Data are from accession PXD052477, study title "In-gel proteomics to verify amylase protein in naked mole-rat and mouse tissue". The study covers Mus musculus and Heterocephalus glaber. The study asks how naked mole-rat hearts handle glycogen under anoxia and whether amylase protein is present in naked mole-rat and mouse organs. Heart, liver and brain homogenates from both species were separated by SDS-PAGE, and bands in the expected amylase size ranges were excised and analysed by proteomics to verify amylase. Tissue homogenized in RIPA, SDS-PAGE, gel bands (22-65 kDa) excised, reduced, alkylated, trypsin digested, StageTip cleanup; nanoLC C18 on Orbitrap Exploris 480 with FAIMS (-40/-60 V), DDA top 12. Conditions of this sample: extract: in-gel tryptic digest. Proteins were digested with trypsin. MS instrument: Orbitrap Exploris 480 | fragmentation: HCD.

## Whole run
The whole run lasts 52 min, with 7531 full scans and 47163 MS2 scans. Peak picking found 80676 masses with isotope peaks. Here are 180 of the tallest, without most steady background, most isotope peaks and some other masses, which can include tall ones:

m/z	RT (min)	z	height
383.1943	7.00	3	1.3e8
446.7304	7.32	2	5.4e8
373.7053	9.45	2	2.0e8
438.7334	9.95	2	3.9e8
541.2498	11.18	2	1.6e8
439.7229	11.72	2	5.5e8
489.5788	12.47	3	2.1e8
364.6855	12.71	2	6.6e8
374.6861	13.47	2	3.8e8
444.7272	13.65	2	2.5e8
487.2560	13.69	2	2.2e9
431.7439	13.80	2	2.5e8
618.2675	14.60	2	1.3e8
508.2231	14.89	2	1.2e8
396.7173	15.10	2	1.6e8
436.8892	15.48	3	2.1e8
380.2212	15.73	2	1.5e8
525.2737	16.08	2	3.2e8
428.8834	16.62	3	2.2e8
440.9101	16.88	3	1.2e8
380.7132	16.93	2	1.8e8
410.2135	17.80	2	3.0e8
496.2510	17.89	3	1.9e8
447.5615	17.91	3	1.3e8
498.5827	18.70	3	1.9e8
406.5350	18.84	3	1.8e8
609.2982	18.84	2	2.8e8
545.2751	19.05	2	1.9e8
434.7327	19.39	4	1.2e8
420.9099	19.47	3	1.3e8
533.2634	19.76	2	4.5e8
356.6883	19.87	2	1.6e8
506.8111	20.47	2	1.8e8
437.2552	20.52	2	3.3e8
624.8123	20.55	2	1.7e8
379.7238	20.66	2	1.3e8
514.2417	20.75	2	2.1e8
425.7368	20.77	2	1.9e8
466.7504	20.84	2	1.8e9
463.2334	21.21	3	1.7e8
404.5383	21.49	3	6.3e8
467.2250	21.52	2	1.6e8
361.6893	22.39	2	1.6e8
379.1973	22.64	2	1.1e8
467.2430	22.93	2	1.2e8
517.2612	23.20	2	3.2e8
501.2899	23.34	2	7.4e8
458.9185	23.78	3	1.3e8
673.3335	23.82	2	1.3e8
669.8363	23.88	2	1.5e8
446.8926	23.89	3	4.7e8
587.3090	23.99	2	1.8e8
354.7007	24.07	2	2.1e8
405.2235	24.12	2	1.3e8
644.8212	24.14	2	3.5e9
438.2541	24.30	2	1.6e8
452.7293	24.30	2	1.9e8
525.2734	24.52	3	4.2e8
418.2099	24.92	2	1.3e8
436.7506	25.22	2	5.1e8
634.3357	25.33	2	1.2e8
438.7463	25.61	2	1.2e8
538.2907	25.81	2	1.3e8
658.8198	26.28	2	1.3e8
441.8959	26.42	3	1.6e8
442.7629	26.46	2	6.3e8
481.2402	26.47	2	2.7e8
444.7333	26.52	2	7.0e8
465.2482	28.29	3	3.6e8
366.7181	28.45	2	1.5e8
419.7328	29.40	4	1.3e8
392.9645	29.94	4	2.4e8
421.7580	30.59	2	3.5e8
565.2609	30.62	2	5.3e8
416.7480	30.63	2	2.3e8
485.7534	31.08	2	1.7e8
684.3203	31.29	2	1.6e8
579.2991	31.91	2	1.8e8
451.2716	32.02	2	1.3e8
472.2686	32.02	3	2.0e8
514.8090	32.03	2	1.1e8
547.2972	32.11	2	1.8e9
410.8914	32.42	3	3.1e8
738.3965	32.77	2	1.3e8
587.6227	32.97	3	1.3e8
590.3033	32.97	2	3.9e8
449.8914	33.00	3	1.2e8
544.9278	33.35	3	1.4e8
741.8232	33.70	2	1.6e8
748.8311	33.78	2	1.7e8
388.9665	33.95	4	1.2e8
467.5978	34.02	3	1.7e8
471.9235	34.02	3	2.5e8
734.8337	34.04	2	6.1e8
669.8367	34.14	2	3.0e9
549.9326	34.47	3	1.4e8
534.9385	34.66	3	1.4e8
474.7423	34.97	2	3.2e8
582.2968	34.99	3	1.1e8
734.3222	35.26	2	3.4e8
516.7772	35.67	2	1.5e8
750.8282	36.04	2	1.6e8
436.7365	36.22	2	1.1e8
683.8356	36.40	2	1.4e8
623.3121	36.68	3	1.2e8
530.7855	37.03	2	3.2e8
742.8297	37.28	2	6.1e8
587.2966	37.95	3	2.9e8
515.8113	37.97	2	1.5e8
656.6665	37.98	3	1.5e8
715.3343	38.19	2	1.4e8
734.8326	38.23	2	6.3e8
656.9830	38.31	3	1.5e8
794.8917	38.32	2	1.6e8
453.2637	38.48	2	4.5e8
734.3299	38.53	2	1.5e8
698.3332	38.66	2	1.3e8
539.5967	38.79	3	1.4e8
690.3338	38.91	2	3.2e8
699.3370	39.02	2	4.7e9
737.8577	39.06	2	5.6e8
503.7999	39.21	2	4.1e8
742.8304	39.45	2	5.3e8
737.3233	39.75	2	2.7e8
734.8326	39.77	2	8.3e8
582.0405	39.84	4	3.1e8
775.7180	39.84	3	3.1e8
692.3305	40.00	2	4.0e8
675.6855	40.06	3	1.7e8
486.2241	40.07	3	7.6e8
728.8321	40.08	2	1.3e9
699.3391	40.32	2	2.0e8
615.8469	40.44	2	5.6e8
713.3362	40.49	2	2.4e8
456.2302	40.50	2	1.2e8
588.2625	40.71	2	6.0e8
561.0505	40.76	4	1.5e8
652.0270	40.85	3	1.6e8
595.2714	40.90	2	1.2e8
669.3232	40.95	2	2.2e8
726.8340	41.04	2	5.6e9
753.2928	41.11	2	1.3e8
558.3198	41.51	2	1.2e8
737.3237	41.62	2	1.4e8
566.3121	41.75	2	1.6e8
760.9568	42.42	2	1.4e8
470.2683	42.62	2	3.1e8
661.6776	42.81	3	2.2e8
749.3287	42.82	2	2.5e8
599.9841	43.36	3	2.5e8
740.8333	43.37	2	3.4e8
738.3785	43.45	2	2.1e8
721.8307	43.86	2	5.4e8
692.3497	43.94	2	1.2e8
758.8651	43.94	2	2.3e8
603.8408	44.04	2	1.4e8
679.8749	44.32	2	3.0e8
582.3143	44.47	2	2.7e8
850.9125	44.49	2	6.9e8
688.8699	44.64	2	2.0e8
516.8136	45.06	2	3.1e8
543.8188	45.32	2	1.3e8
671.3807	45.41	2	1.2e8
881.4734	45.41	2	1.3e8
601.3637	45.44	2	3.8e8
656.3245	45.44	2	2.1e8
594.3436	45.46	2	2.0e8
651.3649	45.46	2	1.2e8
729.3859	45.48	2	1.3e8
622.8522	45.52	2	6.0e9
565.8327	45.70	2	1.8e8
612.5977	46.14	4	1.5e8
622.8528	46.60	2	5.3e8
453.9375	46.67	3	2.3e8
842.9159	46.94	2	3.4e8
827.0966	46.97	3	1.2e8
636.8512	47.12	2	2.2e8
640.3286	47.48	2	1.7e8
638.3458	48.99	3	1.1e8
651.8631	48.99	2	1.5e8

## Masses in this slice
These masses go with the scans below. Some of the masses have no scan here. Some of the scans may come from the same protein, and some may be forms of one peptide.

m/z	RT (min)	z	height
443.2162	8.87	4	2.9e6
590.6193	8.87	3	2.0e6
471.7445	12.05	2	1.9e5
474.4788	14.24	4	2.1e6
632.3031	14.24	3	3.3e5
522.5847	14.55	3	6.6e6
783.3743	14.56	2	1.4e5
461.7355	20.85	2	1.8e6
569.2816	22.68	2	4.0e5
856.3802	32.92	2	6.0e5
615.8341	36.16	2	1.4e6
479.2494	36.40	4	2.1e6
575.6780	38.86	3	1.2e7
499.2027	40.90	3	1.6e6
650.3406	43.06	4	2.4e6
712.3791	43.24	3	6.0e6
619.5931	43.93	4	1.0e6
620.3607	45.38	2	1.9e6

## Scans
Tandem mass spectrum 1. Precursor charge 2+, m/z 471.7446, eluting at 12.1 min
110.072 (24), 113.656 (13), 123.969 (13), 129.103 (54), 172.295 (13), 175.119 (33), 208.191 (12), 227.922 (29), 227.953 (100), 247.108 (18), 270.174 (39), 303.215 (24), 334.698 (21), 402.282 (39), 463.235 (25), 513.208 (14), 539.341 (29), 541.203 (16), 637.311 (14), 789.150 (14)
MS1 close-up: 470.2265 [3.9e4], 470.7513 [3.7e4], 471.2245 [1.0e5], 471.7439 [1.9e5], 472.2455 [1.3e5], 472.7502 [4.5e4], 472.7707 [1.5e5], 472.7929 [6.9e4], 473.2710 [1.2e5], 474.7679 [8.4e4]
Fragment assignments:
y1: 175.119
y2: 303.215
y3: 402.282
y4: 539.341
y4 2+: 270.174
y5 2+: 334.698
b4: 541.203
a2: 247.108
a4: 513.208
precursor-NH3 2+: 463.235
imm. H: 110.072
Candidate: (pyro)-QYEHVKR 0.99
Protein: STE20-like serine/threonine-protein kinase (Slk, O54988, Mus musculus)

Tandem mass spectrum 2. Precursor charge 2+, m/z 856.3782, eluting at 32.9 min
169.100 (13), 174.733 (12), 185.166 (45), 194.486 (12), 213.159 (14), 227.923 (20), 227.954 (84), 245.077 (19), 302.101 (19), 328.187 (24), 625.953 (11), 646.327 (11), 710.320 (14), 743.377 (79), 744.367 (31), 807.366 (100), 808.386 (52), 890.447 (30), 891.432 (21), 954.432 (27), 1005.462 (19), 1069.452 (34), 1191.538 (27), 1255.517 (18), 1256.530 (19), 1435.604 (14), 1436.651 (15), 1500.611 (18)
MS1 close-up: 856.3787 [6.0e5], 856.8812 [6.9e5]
Fragment assignments: -
Candidate: no reliable match

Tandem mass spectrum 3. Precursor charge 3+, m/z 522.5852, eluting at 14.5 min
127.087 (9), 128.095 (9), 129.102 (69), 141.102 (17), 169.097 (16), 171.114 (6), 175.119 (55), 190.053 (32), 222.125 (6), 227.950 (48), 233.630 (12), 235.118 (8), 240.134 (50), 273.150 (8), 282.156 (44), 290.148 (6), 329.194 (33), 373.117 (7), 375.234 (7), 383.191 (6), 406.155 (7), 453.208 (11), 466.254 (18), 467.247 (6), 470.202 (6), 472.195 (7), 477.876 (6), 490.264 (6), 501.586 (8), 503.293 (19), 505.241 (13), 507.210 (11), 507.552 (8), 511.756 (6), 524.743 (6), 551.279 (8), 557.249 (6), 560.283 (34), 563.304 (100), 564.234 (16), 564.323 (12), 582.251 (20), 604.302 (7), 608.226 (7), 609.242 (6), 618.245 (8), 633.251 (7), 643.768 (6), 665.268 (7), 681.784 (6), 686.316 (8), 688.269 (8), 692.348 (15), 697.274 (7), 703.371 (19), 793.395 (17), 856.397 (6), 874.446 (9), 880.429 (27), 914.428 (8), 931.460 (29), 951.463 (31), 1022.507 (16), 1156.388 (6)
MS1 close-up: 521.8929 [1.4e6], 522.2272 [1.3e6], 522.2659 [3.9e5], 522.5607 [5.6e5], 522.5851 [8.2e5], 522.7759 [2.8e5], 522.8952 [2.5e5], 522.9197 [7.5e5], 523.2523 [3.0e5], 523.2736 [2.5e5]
Fragment assignments:
y1: 175.119
y3: 329.194
y4: 466.254
y4 2+: 233.630
y5: 563.304
y5 2+: 282.156
y6: 692.348
y7: 793.395
y8: 880.429
y9: 951.463
y10: 1022.507
y10 2+: 511.756
y11 2+: 560.283
b1: 190.053
b6: 686.316
y11-H2O 2+: 551.279
b3-CH4SO: 383.191
b8-H2O: 856.397
int. PA-CO: 141.102
int. PA: 169.097
int. PH: 235.118
int. PAA: 240.134
Candidate: (ac)-M(ox)EKPAASTEPHGPR 0.99
Protein: START domain-containing protein 10 (Stard10, G5AS66, Heterocephalus glaber)

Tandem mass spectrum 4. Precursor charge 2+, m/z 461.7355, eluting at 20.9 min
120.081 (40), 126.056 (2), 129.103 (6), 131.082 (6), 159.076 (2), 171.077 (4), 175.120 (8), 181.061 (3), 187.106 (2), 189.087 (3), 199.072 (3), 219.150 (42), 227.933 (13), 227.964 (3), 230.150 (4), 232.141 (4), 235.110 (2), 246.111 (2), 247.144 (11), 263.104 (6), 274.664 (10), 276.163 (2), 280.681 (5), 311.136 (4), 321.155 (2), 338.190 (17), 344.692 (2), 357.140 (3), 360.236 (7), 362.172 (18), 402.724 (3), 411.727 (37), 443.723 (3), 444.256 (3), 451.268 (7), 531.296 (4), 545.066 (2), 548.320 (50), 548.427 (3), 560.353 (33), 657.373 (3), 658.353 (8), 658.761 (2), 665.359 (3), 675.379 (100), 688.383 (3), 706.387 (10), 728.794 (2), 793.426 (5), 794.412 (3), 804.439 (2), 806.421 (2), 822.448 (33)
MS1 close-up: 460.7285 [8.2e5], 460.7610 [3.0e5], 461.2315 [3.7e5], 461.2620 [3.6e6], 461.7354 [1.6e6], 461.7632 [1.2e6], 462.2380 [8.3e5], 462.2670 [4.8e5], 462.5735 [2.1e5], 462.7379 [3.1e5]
Fragment assignments:
y1: 175.120
y3: 451.268
y4: 548.320
y4 2+: 274.664
y6: 706.387
y7: 793.426
y2-NH3: 321.155
y4-NH3: 531.296
y6-H2O: 688.383
y6-H2O 2+: 344.692
b2-H2O: 199.072
b4-H2O: 357.140
a2: 189.087
a3: 246.111
Candidate: ESGTPLYR 0.90
Protein: Peroxisomal sarcosine oxidase (Pipox, G5BVJ3, Heterocephalus glaber)
Probably mixed in: VFDVTKGR/2 at m/z 461.26, with y2 232.141, b2 247.144, y3 360.236, b3 362.172, y5 560.353, y6 675.379, y7 822.448

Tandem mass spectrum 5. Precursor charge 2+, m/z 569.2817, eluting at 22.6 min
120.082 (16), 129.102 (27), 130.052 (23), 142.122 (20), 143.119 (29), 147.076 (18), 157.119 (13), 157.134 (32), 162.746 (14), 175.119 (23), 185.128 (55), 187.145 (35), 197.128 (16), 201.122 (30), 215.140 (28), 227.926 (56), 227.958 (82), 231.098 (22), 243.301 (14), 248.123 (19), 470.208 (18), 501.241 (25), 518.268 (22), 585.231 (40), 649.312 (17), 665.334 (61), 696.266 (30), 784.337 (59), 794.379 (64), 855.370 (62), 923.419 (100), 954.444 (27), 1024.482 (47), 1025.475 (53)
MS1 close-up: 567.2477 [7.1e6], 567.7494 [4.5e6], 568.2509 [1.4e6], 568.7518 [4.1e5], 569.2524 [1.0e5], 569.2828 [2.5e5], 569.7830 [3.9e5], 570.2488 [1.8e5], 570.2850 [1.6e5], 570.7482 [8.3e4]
Fragment assignments:
y1: 175.119
y4: 518.268
y5: 665.334
y6: 794.379
y7: 923.419
y8: 1024.482
b2: 215.140
y4-NH3: 501.241
b2-H2O: 197.128
a2: 187.145
imm. F: 120.082
Candidate: LTEEFQNTR 0.98
Protein: rRNA methyltransferase 2, mitochondrial (Mrm2, A0AAX6NZU7, Heterocephalus glaber)

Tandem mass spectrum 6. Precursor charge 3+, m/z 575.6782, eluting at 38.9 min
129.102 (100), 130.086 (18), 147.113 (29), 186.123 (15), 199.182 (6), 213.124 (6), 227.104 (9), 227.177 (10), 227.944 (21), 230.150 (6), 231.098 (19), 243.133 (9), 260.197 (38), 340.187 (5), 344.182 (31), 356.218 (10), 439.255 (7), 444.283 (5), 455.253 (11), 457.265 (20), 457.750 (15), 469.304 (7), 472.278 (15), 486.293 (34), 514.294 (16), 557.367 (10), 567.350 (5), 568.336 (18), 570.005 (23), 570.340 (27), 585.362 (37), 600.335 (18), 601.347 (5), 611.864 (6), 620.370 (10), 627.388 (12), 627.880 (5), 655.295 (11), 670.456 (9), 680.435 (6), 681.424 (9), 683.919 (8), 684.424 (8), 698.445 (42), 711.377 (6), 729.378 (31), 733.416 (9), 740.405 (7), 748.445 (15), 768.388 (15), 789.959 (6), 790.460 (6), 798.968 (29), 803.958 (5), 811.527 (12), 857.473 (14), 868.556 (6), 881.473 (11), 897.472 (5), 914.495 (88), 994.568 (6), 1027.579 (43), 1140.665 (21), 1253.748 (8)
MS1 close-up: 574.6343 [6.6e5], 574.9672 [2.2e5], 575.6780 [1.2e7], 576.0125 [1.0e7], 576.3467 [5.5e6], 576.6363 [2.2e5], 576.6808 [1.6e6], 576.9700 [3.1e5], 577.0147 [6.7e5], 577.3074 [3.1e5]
Fragment assignments:
y1: 147.113
y2: 260.197
y4: 486.293
y5: 600.335
y6: 729.378
y7: 857.473
y8: 914.495
y8 2+: 457.750
y9: 1027.579
y9 2+: 514.294
y10: 1140.665
y11: 1253.748
y12 2+: 683.919
y13 2+: 748.445
y14 2+: 798.968
b2: 230.150
b4: 472.278
b5: 585.362
b6: 698.445
b7: 811.527
b8: 868.556
b11 2+: 620.370
b13 2+: 733.416
b14 2+: 789.959
y1-H2O: 129.102
y1-NH3: 130.086
y8-NH3: 897.472
b2-NH3: 213.124
b4-NH3: 455.253
b5-H2O: 567.350
b5-NH3: 568.336
b6-H2O: 680.435
b6-NH3: 681.424
a4: 444.283
a5: 557.367
precursor-NH3 3+: 570.005
int. GK: 186.123
int. LL-CO: 199.182
int. PE: 227.104
int. LL: 227.177
int. TE: 231.098
int. EL: 243.133
int. PEL: 340.187
int. TEL: 344.182
int. ELL: 356.218
int. TELL: 457.265
int. ELLL: 469.304
precursor-NH3 3+ iso1: 570.340
y12 2+ iso1: 684.424
b14 2+ iso1: 790.460
Candidate: KTELLLLGKENPELK 0.99
Protein: Peroxisomal sarcosine oxidase (Pipox, G5BVJ3, Heterocephalus glaber)

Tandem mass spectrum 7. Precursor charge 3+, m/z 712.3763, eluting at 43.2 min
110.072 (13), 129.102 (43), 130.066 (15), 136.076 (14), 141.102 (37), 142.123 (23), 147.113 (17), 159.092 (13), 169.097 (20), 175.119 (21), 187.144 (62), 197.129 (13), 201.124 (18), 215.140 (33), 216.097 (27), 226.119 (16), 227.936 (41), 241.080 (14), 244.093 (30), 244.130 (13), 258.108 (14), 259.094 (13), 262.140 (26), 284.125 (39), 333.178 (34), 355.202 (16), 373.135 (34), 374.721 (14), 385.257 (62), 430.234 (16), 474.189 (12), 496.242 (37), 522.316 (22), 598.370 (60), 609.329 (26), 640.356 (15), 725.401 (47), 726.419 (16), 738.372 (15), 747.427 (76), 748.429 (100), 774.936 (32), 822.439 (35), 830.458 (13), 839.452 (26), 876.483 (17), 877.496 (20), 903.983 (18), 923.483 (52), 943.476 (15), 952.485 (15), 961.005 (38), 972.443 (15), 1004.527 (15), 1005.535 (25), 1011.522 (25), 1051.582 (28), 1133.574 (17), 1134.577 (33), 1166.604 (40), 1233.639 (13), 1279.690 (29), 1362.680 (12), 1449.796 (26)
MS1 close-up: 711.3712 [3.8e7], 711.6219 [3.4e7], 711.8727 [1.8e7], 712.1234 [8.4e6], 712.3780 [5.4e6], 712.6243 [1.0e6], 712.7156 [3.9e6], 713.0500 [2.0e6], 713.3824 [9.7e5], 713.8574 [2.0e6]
Fragment assignments:
y1: 147.113
y2: 262.140
y3: 333.178
y4: 496.242
y5: 609.329
y8: 822.439
y9: 923.483
y10: 1051.582
y11: 1166.604
y12: 1279.690
y12 2+: 640.356
y14: 1449.796
y14 2+: 725.401
y15 2+: 774.936
y16 2+: 839.452
y17 2+: 903.983
y18 2+: 961.005
y19 2+: 1011.522
b2: 215.140
y1-H2O: 129.102
y2-H2O: 244.130
y16-H2O 2+: 830.458
b2-H2O: 197.129
a2: 187.144
int. TN: 216.097
int. EE-H2O: 241.080
int. NE: 244.093
int. EE: 259.094
int. NEE: 373.135
imm. Y: 136.076
Candidate: LTNEEVGLLDKTGGVLYADK 0.90
Protein: Peroxisomal sarcosine oxidase (Pipox, G5BVJ3, Heterocephalus glaber)
Probably mixed in: PADVSKWTGPLSLQEVEEQPQHPLR/4 at m/z 711.12, with b2 169.097, y1 175.119, b3 284.125, y3 385.257, y4 522.316, y6 747.427, y8 1004.527, y9 1133.574

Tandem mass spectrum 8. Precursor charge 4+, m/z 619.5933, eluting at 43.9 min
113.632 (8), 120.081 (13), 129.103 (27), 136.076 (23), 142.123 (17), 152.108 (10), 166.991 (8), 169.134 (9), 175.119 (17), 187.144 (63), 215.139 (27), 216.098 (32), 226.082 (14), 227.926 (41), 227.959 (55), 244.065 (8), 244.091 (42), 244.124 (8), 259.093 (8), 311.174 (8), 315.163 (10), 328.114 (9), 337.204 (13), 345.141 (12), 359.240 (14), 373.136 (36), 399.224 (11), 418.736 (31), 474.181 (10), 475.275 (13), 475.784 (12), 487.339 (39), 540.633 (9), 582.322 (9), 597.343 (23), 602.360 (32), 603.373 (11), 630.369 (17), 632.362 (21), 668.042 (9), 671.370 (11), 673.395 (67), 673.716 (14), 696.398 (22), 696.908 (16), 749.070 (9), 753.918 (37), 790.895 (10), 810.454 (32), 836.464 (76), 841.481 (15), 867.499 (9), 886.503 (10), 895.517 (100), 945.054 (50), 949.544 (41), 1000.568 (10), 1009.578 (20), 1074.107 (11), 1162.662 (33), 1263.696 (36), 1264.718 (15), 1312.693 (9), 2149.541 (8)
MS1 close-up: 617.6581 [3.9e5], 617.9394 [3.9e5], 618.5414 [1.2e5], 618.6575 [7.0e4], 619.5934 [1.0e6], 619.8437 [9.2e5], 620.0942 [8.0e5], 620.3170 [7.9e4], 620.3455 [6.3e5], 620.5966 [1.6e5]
Relative to scan 7, the neutral mass is about 340.24 Da heavier. Shared peaks include that scan's b2. Shifted by that mass: scan 7's y1 to 487.339 (y4 here), y4 to 836.464 (y7 here), y5 to 949.544 (y8 here), y8 to 1162.662 (y11 here), y9 to 1263.696 (y12 here).
Fragment assignments:
y1: 175.119
y3: 359.240
y4: 487.339
y5: 602.360
y6: 673.395
y6 2+: 337.204
y7: 836.464
y7 2+: 418.736
y8: 949.544
y8 2+: 475.275
y11: 1162.662
y12: 1263.696
y12 2+: 632.362
y13 2+: 696.398
y14 2+: 753.918
y15 2+: 810.454
y15 3+: 540.633
y17 2+: 895.517
y17 3+: 597.343
y18 2+: 945.054
y18 3+: 630.369
y19 2+: 1009.578
y20 2+: 1074.107
b2: 215.139
y17-H2O 2+: 886.503
y19-H2O 2+: 1000.568
b3-H2O: 311.174
a2: 187.144
int. TN: 216.098
int. NE-H2O: 226.082
int. NE: 244.091
int. EE: 259.093
int. TNE: 345.141
int. NEE: 373.136
int. EVGL: 399.224
int. TNEE: 474.181
imm. Y: 136.076
Candidate: LTNEEVGLLDKTGGVLYADKALR 0.99
Protein: Peroxisomal sarcosine oxidase (Pipox, G5BVJ3, Heterocephalus glaber)

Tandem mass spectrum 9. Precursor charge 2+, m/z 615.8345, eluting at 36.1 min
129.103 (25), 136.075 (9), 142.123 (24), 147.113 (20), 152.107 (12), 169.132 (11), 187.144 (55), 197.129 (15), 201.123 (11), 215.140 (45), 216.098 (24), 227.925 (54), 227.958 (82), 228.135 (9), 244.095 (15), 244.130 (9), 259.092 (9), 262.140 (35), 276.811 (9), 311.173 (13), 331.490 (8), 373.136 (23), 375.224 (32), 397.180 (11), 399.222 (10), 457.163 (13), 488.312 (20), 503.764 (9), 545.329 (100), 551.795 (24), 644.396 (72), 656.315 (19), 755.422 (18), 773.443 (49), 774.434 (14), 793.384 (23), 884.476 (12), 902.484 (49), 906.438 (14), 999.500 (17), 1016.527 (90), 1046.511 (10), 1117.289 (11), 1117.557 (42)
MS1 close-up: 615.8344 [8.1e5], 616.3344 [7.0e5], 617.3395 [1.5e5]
Against scan 7, the neutral mass is about 904.45 Da lighter. The peaks in common include that scan's b2, y1 and y2.
Fragment assignments:
y1: 147.113
y2: 262.140
y3: 375.224
y4: 488.312
y5: 545.329
y6: 644.396
y7: 773.443
y8: 902.484
y9: 1016.527
b2: 215.140
y1-H2O: 129.103
y2-H2O: 244.130
y8-H2O: 884.476
y9-NH3: 999.500
b2-H2O: 197.129
b3-H2O: 311.173
a2: 187.144
int. TN: 216.098
int. NE: 244.095
int. EE: 259.092
int. NEE: 373.136
int. EVGL: 399.222
Candidate: LTNEEVGLLDK 0.99
Protein: Peroxisomal sarcosine oxidase (Pipox, G5BVJ3, Heterocephalus glaber)

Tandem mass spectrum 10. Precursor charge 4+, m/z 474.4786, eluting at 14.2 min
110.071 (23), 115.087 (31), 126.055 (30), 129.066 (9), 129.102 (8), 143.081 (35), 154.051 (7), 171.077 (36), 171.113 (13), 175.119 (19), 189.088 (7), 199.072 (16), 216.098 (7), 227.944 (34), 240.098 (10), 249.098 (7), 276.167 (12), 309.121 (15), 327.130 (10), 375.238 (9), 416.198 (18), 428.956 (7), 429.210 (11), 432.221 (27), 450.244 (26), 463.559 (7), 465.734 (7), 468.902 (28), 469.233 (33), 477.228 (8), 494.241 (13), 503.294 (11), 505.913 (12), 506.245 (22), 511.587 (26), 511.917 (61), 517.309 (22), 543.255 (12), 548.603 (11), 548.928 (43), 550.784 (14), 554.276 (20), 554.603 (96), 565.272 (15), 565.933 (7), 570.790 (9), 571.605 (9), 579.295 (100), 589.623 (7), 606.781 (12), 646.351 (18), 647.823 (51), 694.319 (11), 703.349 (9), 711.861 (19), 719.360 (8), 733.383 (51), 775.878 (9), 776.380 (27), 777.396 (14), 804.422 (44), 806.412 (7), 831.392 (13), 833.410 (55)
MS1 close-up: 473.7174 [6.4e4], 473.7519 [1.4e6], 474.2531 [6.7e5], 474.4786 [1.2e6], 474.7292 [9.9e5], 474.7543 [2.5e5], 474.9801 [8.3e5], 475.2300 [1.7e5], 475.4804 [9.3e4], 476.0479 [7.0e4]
Fragment assignments:
y1: 175.119
y3: 450.244
y4: 565.272
y5: 694.319
y6 2+: 416.198
y7 2+: 494.241
y8 2+: 550.784
y9 2+: 579.295
y10 2+: 647.823
y10 3+: 432.221
y11 2+: 711.861
y12 2+: 775.878
y9-NH3 2+: 570.790
y11-NH3 2+: 703.349
y13-NH3 2+: 831.392
b2-H2O: 199.072
b3-H2O: 327.130
a2: 189.088
imm. H: 110.071
Candidate: ESQQQHGLRHEDFQR 0.99
Protein: Signal recognition particle subunit SRP68 (Srp68, A0AAX6PX12, Heterocephalus glaber)
Probably mixed in: AAASEQLTR/2 at m/z 473.75, with b2 143.081, y2 276.167, y4 517.309, y5 646.351, y6 733.383, y7 804.422

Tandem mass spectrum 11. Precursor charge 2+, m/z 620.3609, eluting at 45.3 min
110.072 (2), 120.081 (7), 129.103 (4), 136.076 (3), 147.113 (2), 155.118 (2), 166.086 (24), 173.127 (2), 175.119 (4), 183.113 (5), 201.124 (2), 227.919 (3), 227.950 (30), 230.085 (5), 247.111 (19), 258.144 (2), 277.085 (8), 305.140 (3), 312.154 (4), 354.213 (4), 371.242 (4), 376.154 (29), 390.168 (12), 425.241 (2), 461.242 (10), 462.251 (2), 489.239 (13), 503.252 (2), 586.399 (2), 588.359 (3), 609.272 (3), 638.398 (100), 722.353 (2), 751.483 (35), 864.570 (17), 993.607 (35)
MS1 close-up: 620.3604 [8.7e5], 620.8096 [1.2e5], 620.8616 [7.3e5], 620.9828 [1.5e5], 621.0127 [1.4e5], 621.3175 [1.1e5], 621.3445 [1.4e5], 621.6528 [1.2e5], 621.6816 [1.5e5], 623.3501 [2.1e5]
Fragment assignments:
y1: 175.119
y3: 371.242
y6: 638.398
y7: 751.483
y8: 864.570
y9: 993.607
b2: 247.111
b3: 376.154
b4: 489.239
y3-NH3: 354.213
b2-CH4SO: 183.113
b3-CH4SO: 312.154
b4-CH4SO: 425.241
a4: 461.242
precursor-CH4SO 2+: 588.359
int. M(ox)E: 277.085
int. M(ox)EI: 390.168
int. M(ox)EII: 503.252
Candidate: VM(ox)EIIPGLPVR 0.99
Protein: Peroxisomal sarcosine oxidase (Pipox, G5BVJ3, Heterocephalus glaber)

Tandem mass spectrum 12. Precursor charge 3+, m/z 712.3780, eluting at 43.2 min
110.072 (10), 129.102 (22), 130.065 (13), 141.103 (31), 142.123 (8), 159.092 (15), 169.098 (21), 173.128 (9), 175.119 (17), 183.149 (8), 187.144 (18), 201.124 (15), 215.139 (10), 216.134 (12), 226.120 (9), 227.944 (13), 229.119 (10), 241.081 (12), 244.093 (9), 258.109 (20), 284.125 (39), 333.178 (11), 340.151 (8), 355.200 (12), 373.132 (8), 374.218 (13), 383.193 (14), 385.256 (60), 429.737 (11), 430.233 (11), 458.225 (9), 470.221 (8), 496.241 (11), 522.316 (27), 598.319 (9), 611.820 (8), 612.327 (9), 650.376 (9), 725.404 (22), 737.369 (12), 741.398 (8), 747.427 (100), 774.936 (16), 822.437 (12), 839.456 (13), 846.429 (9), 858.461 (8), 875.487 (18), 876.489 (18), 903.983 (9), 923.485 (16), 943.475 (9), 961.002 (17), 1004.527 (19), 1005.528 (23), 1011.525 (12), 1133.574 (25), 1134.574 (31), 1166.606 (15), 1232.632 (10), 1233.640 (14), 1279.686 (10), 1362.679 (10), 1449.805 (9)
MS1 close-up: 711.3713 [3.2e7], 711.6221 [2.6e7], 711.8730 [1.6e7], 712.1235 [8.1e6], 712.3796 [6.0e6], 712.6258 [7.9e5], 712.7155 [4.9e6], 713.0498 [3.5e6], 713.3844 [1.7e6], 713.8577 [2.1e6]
The same precursor as scan 7 and at about the same time. Shared peaks include that scan's y12, y14, y14 2+, y15 2+, y16 2+, y17 2+, y18 2+ and y19 2+.
Fragment assignments:
y3: 333.178
y4: 496.241
y8: 822.437
y9: 923.485
y11: 1166.606
y12: 1279.686
y14: 1449.805
y14 2+: 725.404
y15 2+: 774.936
y16 2+: 839.456
y17 2+: 903.983
y18 2+: 961.002
y19 2+: 1011.525
b2: 215.139
b4: 458.225
y1-H2O: 129.102
b11-NH3 2+: 598.319
a2: 187.144
a4: 430.233
Candidate: LTNEEVGLLDKTGGVLYADK 0.99
Protein: Peroxisomal sarcosine oxidase (Pipox, G5BVJ3, Heterocephalus glaber)
Probably mixed in: PADVSKWTGPLSLQEVEEQPQHPLR/4 at m/z 711.12, with b2 169.098, y1 175.119, b3 284.125, b4 383.193, y3 385.256, y4 522.316, y5 650.376, y6 747.427, y7 875.487, y8 1004.527, y9 1133.574, y10 1232.632

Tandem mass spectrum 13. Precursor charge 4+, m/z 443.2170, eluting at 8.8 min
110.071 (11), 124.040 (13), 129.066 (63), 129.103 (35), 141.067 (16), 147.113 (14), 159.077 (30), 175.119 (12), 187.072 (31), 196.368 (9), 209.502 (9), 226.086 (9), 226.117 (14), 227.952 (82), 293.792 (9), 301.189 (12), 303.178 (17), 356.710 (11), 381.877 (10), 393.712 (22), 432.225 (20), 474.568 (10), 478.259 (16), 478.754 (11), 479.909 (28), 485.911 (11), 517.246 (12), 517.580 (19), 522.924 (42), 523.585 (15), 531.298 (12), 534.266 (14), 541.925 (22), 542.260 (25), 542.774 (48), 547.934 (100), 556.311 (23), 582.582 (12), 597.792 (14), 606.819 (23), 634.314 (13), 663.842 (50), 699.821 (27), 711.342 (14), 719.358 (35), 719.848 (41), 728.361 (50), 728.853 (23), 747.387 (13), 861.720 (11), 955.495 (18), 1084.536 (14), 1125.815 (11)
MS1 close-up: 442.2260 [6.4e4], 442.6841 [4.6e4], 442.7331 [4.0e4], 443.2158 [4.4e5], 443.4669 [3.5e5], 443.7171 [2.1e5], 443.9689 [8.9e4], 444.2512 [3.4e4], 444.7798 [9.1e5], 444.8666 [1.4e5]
Fragment assignments:
y1: 147.113
y3: 301.189
y6: 556.311
y7 2+: 356.710
y9: 955.495
y9 2+: 478.259
y10: 1084.536
y10 2+: 542.774
y11 2+: 606.819
y12 2+: 663.842
y13 2+: 728.361
y13 3+: 485.911
y15 3+: 547.934
b2: 129.066
b13 2+: 699.821
b16 3+: 541.925
y1-H2O: 129.103
y10-NH3 2+: 534.266
y13-H2O 2+: 719.358
y13-NH3 2+: 719.848
int. SA-H2O: 141.067
int. SA: 159.077
int. GE: 187.072
int. AGP: 226.117
b16 3+ iso1: 542.260
Candidate: GAGEENKENERPSAGPK 0.99
Protein: Signal recognition particle subunit SRP68 (Srp68, A0AAX6PX12, Heterocephalus glaber)

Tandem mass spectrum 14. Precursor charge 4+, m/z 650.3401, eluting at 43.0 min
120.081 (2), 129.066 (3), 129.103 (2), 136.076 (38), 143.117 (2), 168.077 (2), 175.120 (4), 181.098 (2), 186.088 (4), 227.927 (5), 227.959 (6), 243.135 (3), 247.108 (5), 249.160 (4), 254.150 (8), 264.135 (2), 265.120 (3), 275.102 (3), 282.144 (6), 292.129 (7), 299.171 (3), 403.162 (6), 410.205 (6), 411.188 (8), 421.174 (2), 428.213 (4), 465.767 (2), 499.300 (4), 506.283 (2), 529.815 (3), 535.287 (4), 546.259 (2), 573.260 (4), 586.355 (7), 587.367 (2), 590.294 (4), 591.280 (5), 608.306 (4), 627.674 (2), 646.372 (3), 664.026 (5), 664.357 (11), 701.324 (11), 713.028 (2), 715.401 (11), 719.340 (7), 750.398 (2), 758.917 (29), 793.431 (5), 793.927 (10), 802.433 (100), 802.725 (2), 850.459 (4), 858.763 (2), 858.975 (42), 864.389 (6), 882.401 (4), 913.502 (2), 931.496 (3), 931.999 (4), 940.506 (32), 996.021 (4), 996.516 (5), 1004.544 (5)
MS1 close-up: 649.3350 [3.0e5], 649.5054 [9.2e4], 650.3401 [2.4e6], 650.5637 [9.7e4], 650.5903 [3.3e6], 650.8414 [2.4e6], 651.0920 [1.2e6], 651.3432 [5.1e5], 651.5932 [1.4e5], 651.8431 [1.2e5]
Fragment assignments:
y1: 175.120
y4: 499.300
y5: 646.372
y7 2+: 465.767
y8 2+: 529.815
y9 2+: 586.355
y11 2+: 715.401
y12 2+: 758.917
y12 3+: 506.283
y13 2+: 802.433
y13 3+: 535.287
y14 2+: 858.975
y15 2+: 940.506
y16 2+: 1004.544
b2: 186.088
b3: 299.171
b4: 428.213
b5: 591.280
b6: 719.340
b7: 882.401
y7-NH3: 913.502
y12-NH3 2+: 750.398
y13-H2O 2+: 793.431
y13-NH3 2+: 793.927
y14-NH3 2+: 850.459
y15-H2O 2+: 931.496
y15-NH3 2+: 931.999
y16-NH3 2+: 996.021
b2-H2O: 168.077
b3-NH3: 282.144
b4-H2O: 410.205
b4-NH3: 411.188
b5-H2O: 573.260
b6-H2O: 701.324
b7-H2O: 864.389
int. IE: 243.135
int. YQ-CO: 264.135
int. YQ: 292.129
int. EYQ-H2O: 403.162
int. EYQ: 421.174
imm. F: 120.081
imm. Y: 136.076
y16-NH3 2+ iso1: 996.516
Candidate: QGIEYQYLSSEELKQRFPNLR 0.99
Protein: Peroxisomal sarcosine oxidase (Pipox, G5BVJ3, Heterocephalus glaber)

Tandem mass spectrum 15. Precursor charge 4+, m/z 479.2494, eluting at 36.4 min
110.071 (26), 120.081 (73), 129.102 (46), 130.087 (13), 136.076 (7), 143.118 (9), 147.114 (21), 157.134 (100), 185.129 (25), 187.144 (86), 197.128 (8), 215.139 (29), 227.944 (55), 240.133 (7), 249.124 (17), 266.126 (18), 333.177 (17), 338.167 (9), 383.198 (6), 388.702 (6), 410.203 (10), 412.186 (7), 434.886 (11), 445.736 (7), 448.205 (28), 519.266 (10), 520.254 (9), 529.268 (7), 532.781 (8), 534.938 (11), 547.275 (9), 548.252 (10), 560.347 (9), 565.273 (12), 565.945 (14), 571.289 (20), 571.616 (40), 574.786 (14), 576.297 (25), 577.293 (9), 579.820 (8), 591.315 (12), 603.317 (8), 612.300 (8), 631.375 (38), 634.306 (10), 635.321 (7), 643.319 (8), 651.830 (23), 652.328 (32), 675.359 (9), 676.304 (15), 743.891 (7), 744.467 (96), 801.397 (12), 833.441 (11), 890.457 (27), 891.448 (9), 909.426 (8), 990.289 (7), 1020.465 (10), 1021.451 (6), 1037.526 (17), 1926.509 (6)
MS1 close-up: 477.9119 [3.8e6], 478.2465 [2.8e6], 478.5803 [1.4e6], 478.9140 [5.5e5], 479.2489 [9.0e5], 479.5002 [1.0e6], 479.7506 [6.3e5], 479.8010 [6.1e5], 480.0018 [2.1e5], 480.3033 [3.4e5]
Fragment assignments:
y1: 147.114
y3: 333.177
y4: 448.205
y5: 576.297
y6: 675.359
y8: 833.441
y9: 890.457
y9 2+: 445.736
y10: 1037.526
y10 2+: 519.266
y12 2+: 651.830
y12 3+: 434.886
y14 2+: 743.891
y15 2+: 801.397
y16 3+: 577.293
b2: 185.129
y1-H2O: 129.102
y1-NH3: 130.087
y11-NH3 2+: 574.786
y12-NH3 2+: 643.319
b4-H2O: 410.203
a2: 157.134
int. HQ: 266.126
imm. H: 110.071
imm. F: 120.081
y12 2+ iso1: 652.328
Candidate: ALQDAIHQFGGTVKDGEK 0.99
Protein: Peroxisomal sarcosine oxidase (Pipox, G5BVJ3, Heterocephalus glaber)

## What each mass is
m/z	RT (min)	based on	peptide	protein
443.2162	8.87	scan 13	GAGEENKENERPSAGPK	Srp68
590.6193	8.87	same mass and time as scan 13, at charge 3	GAGEENKENERPSAGPK	Srp68
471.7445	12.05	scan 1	(pyro)-QYEHVKR	Slk
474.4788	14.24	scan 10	ESQQQHGLRHEDFQR	Srp68
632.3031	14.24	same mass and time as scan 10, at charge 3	ESQQQHGLRHEDFQR	Srp68
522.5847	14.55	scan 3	(ac)-M(ox)EKPAASTEPHGPR	Stard10
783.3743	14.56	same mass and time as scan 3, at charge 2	(ac)-M(ox)EKPAASTEPHGPR	Stard10
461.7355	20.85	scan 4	ESGTPLYR	Pipox
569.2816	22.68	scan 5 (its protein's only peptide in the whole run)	LTEEFQNTR	Mrm2 (rests on one peptide)
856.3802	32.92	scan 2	not assigned	-
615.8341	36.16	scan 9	LTNEEVGLLDK	Pipox
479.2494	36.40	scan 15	ALQDAIHQFGGTVKDGEK	Pipox
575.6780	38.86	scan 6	KTELLLLGKENPELK	Pipox
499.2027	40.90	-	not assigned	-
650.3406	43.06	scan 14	QGIEYQYLSSEELKQRFPNLR	Pipox
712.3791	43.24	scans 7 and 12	LTNEEVGLLDKTGGVLYADK	Pipox
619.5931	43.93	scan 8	LTNEEVGLLDKTGGVLYADKALR	Pipox
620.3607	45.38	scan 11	VM(ox)EIIPGLPVR	Pipox

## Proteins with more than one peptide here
- Scans 4, 6, 7, 8, 9, 11, 12, 14 and 15: 8 peptides of Peroxisomal sarcosine oxidase (Pipox, G5BVJ3, Heterocephalus glaber). These scans cover residues 81-103 and 112-184 of its 389 residues.
- Scans 10 and 13: 2 peptides of Signal recognition particle subunit SRP68 (Srp68, A0AAX6PX12, Heterocephalus glaber). These scans cover residues 28-44 and 63-77 of its 621 residues.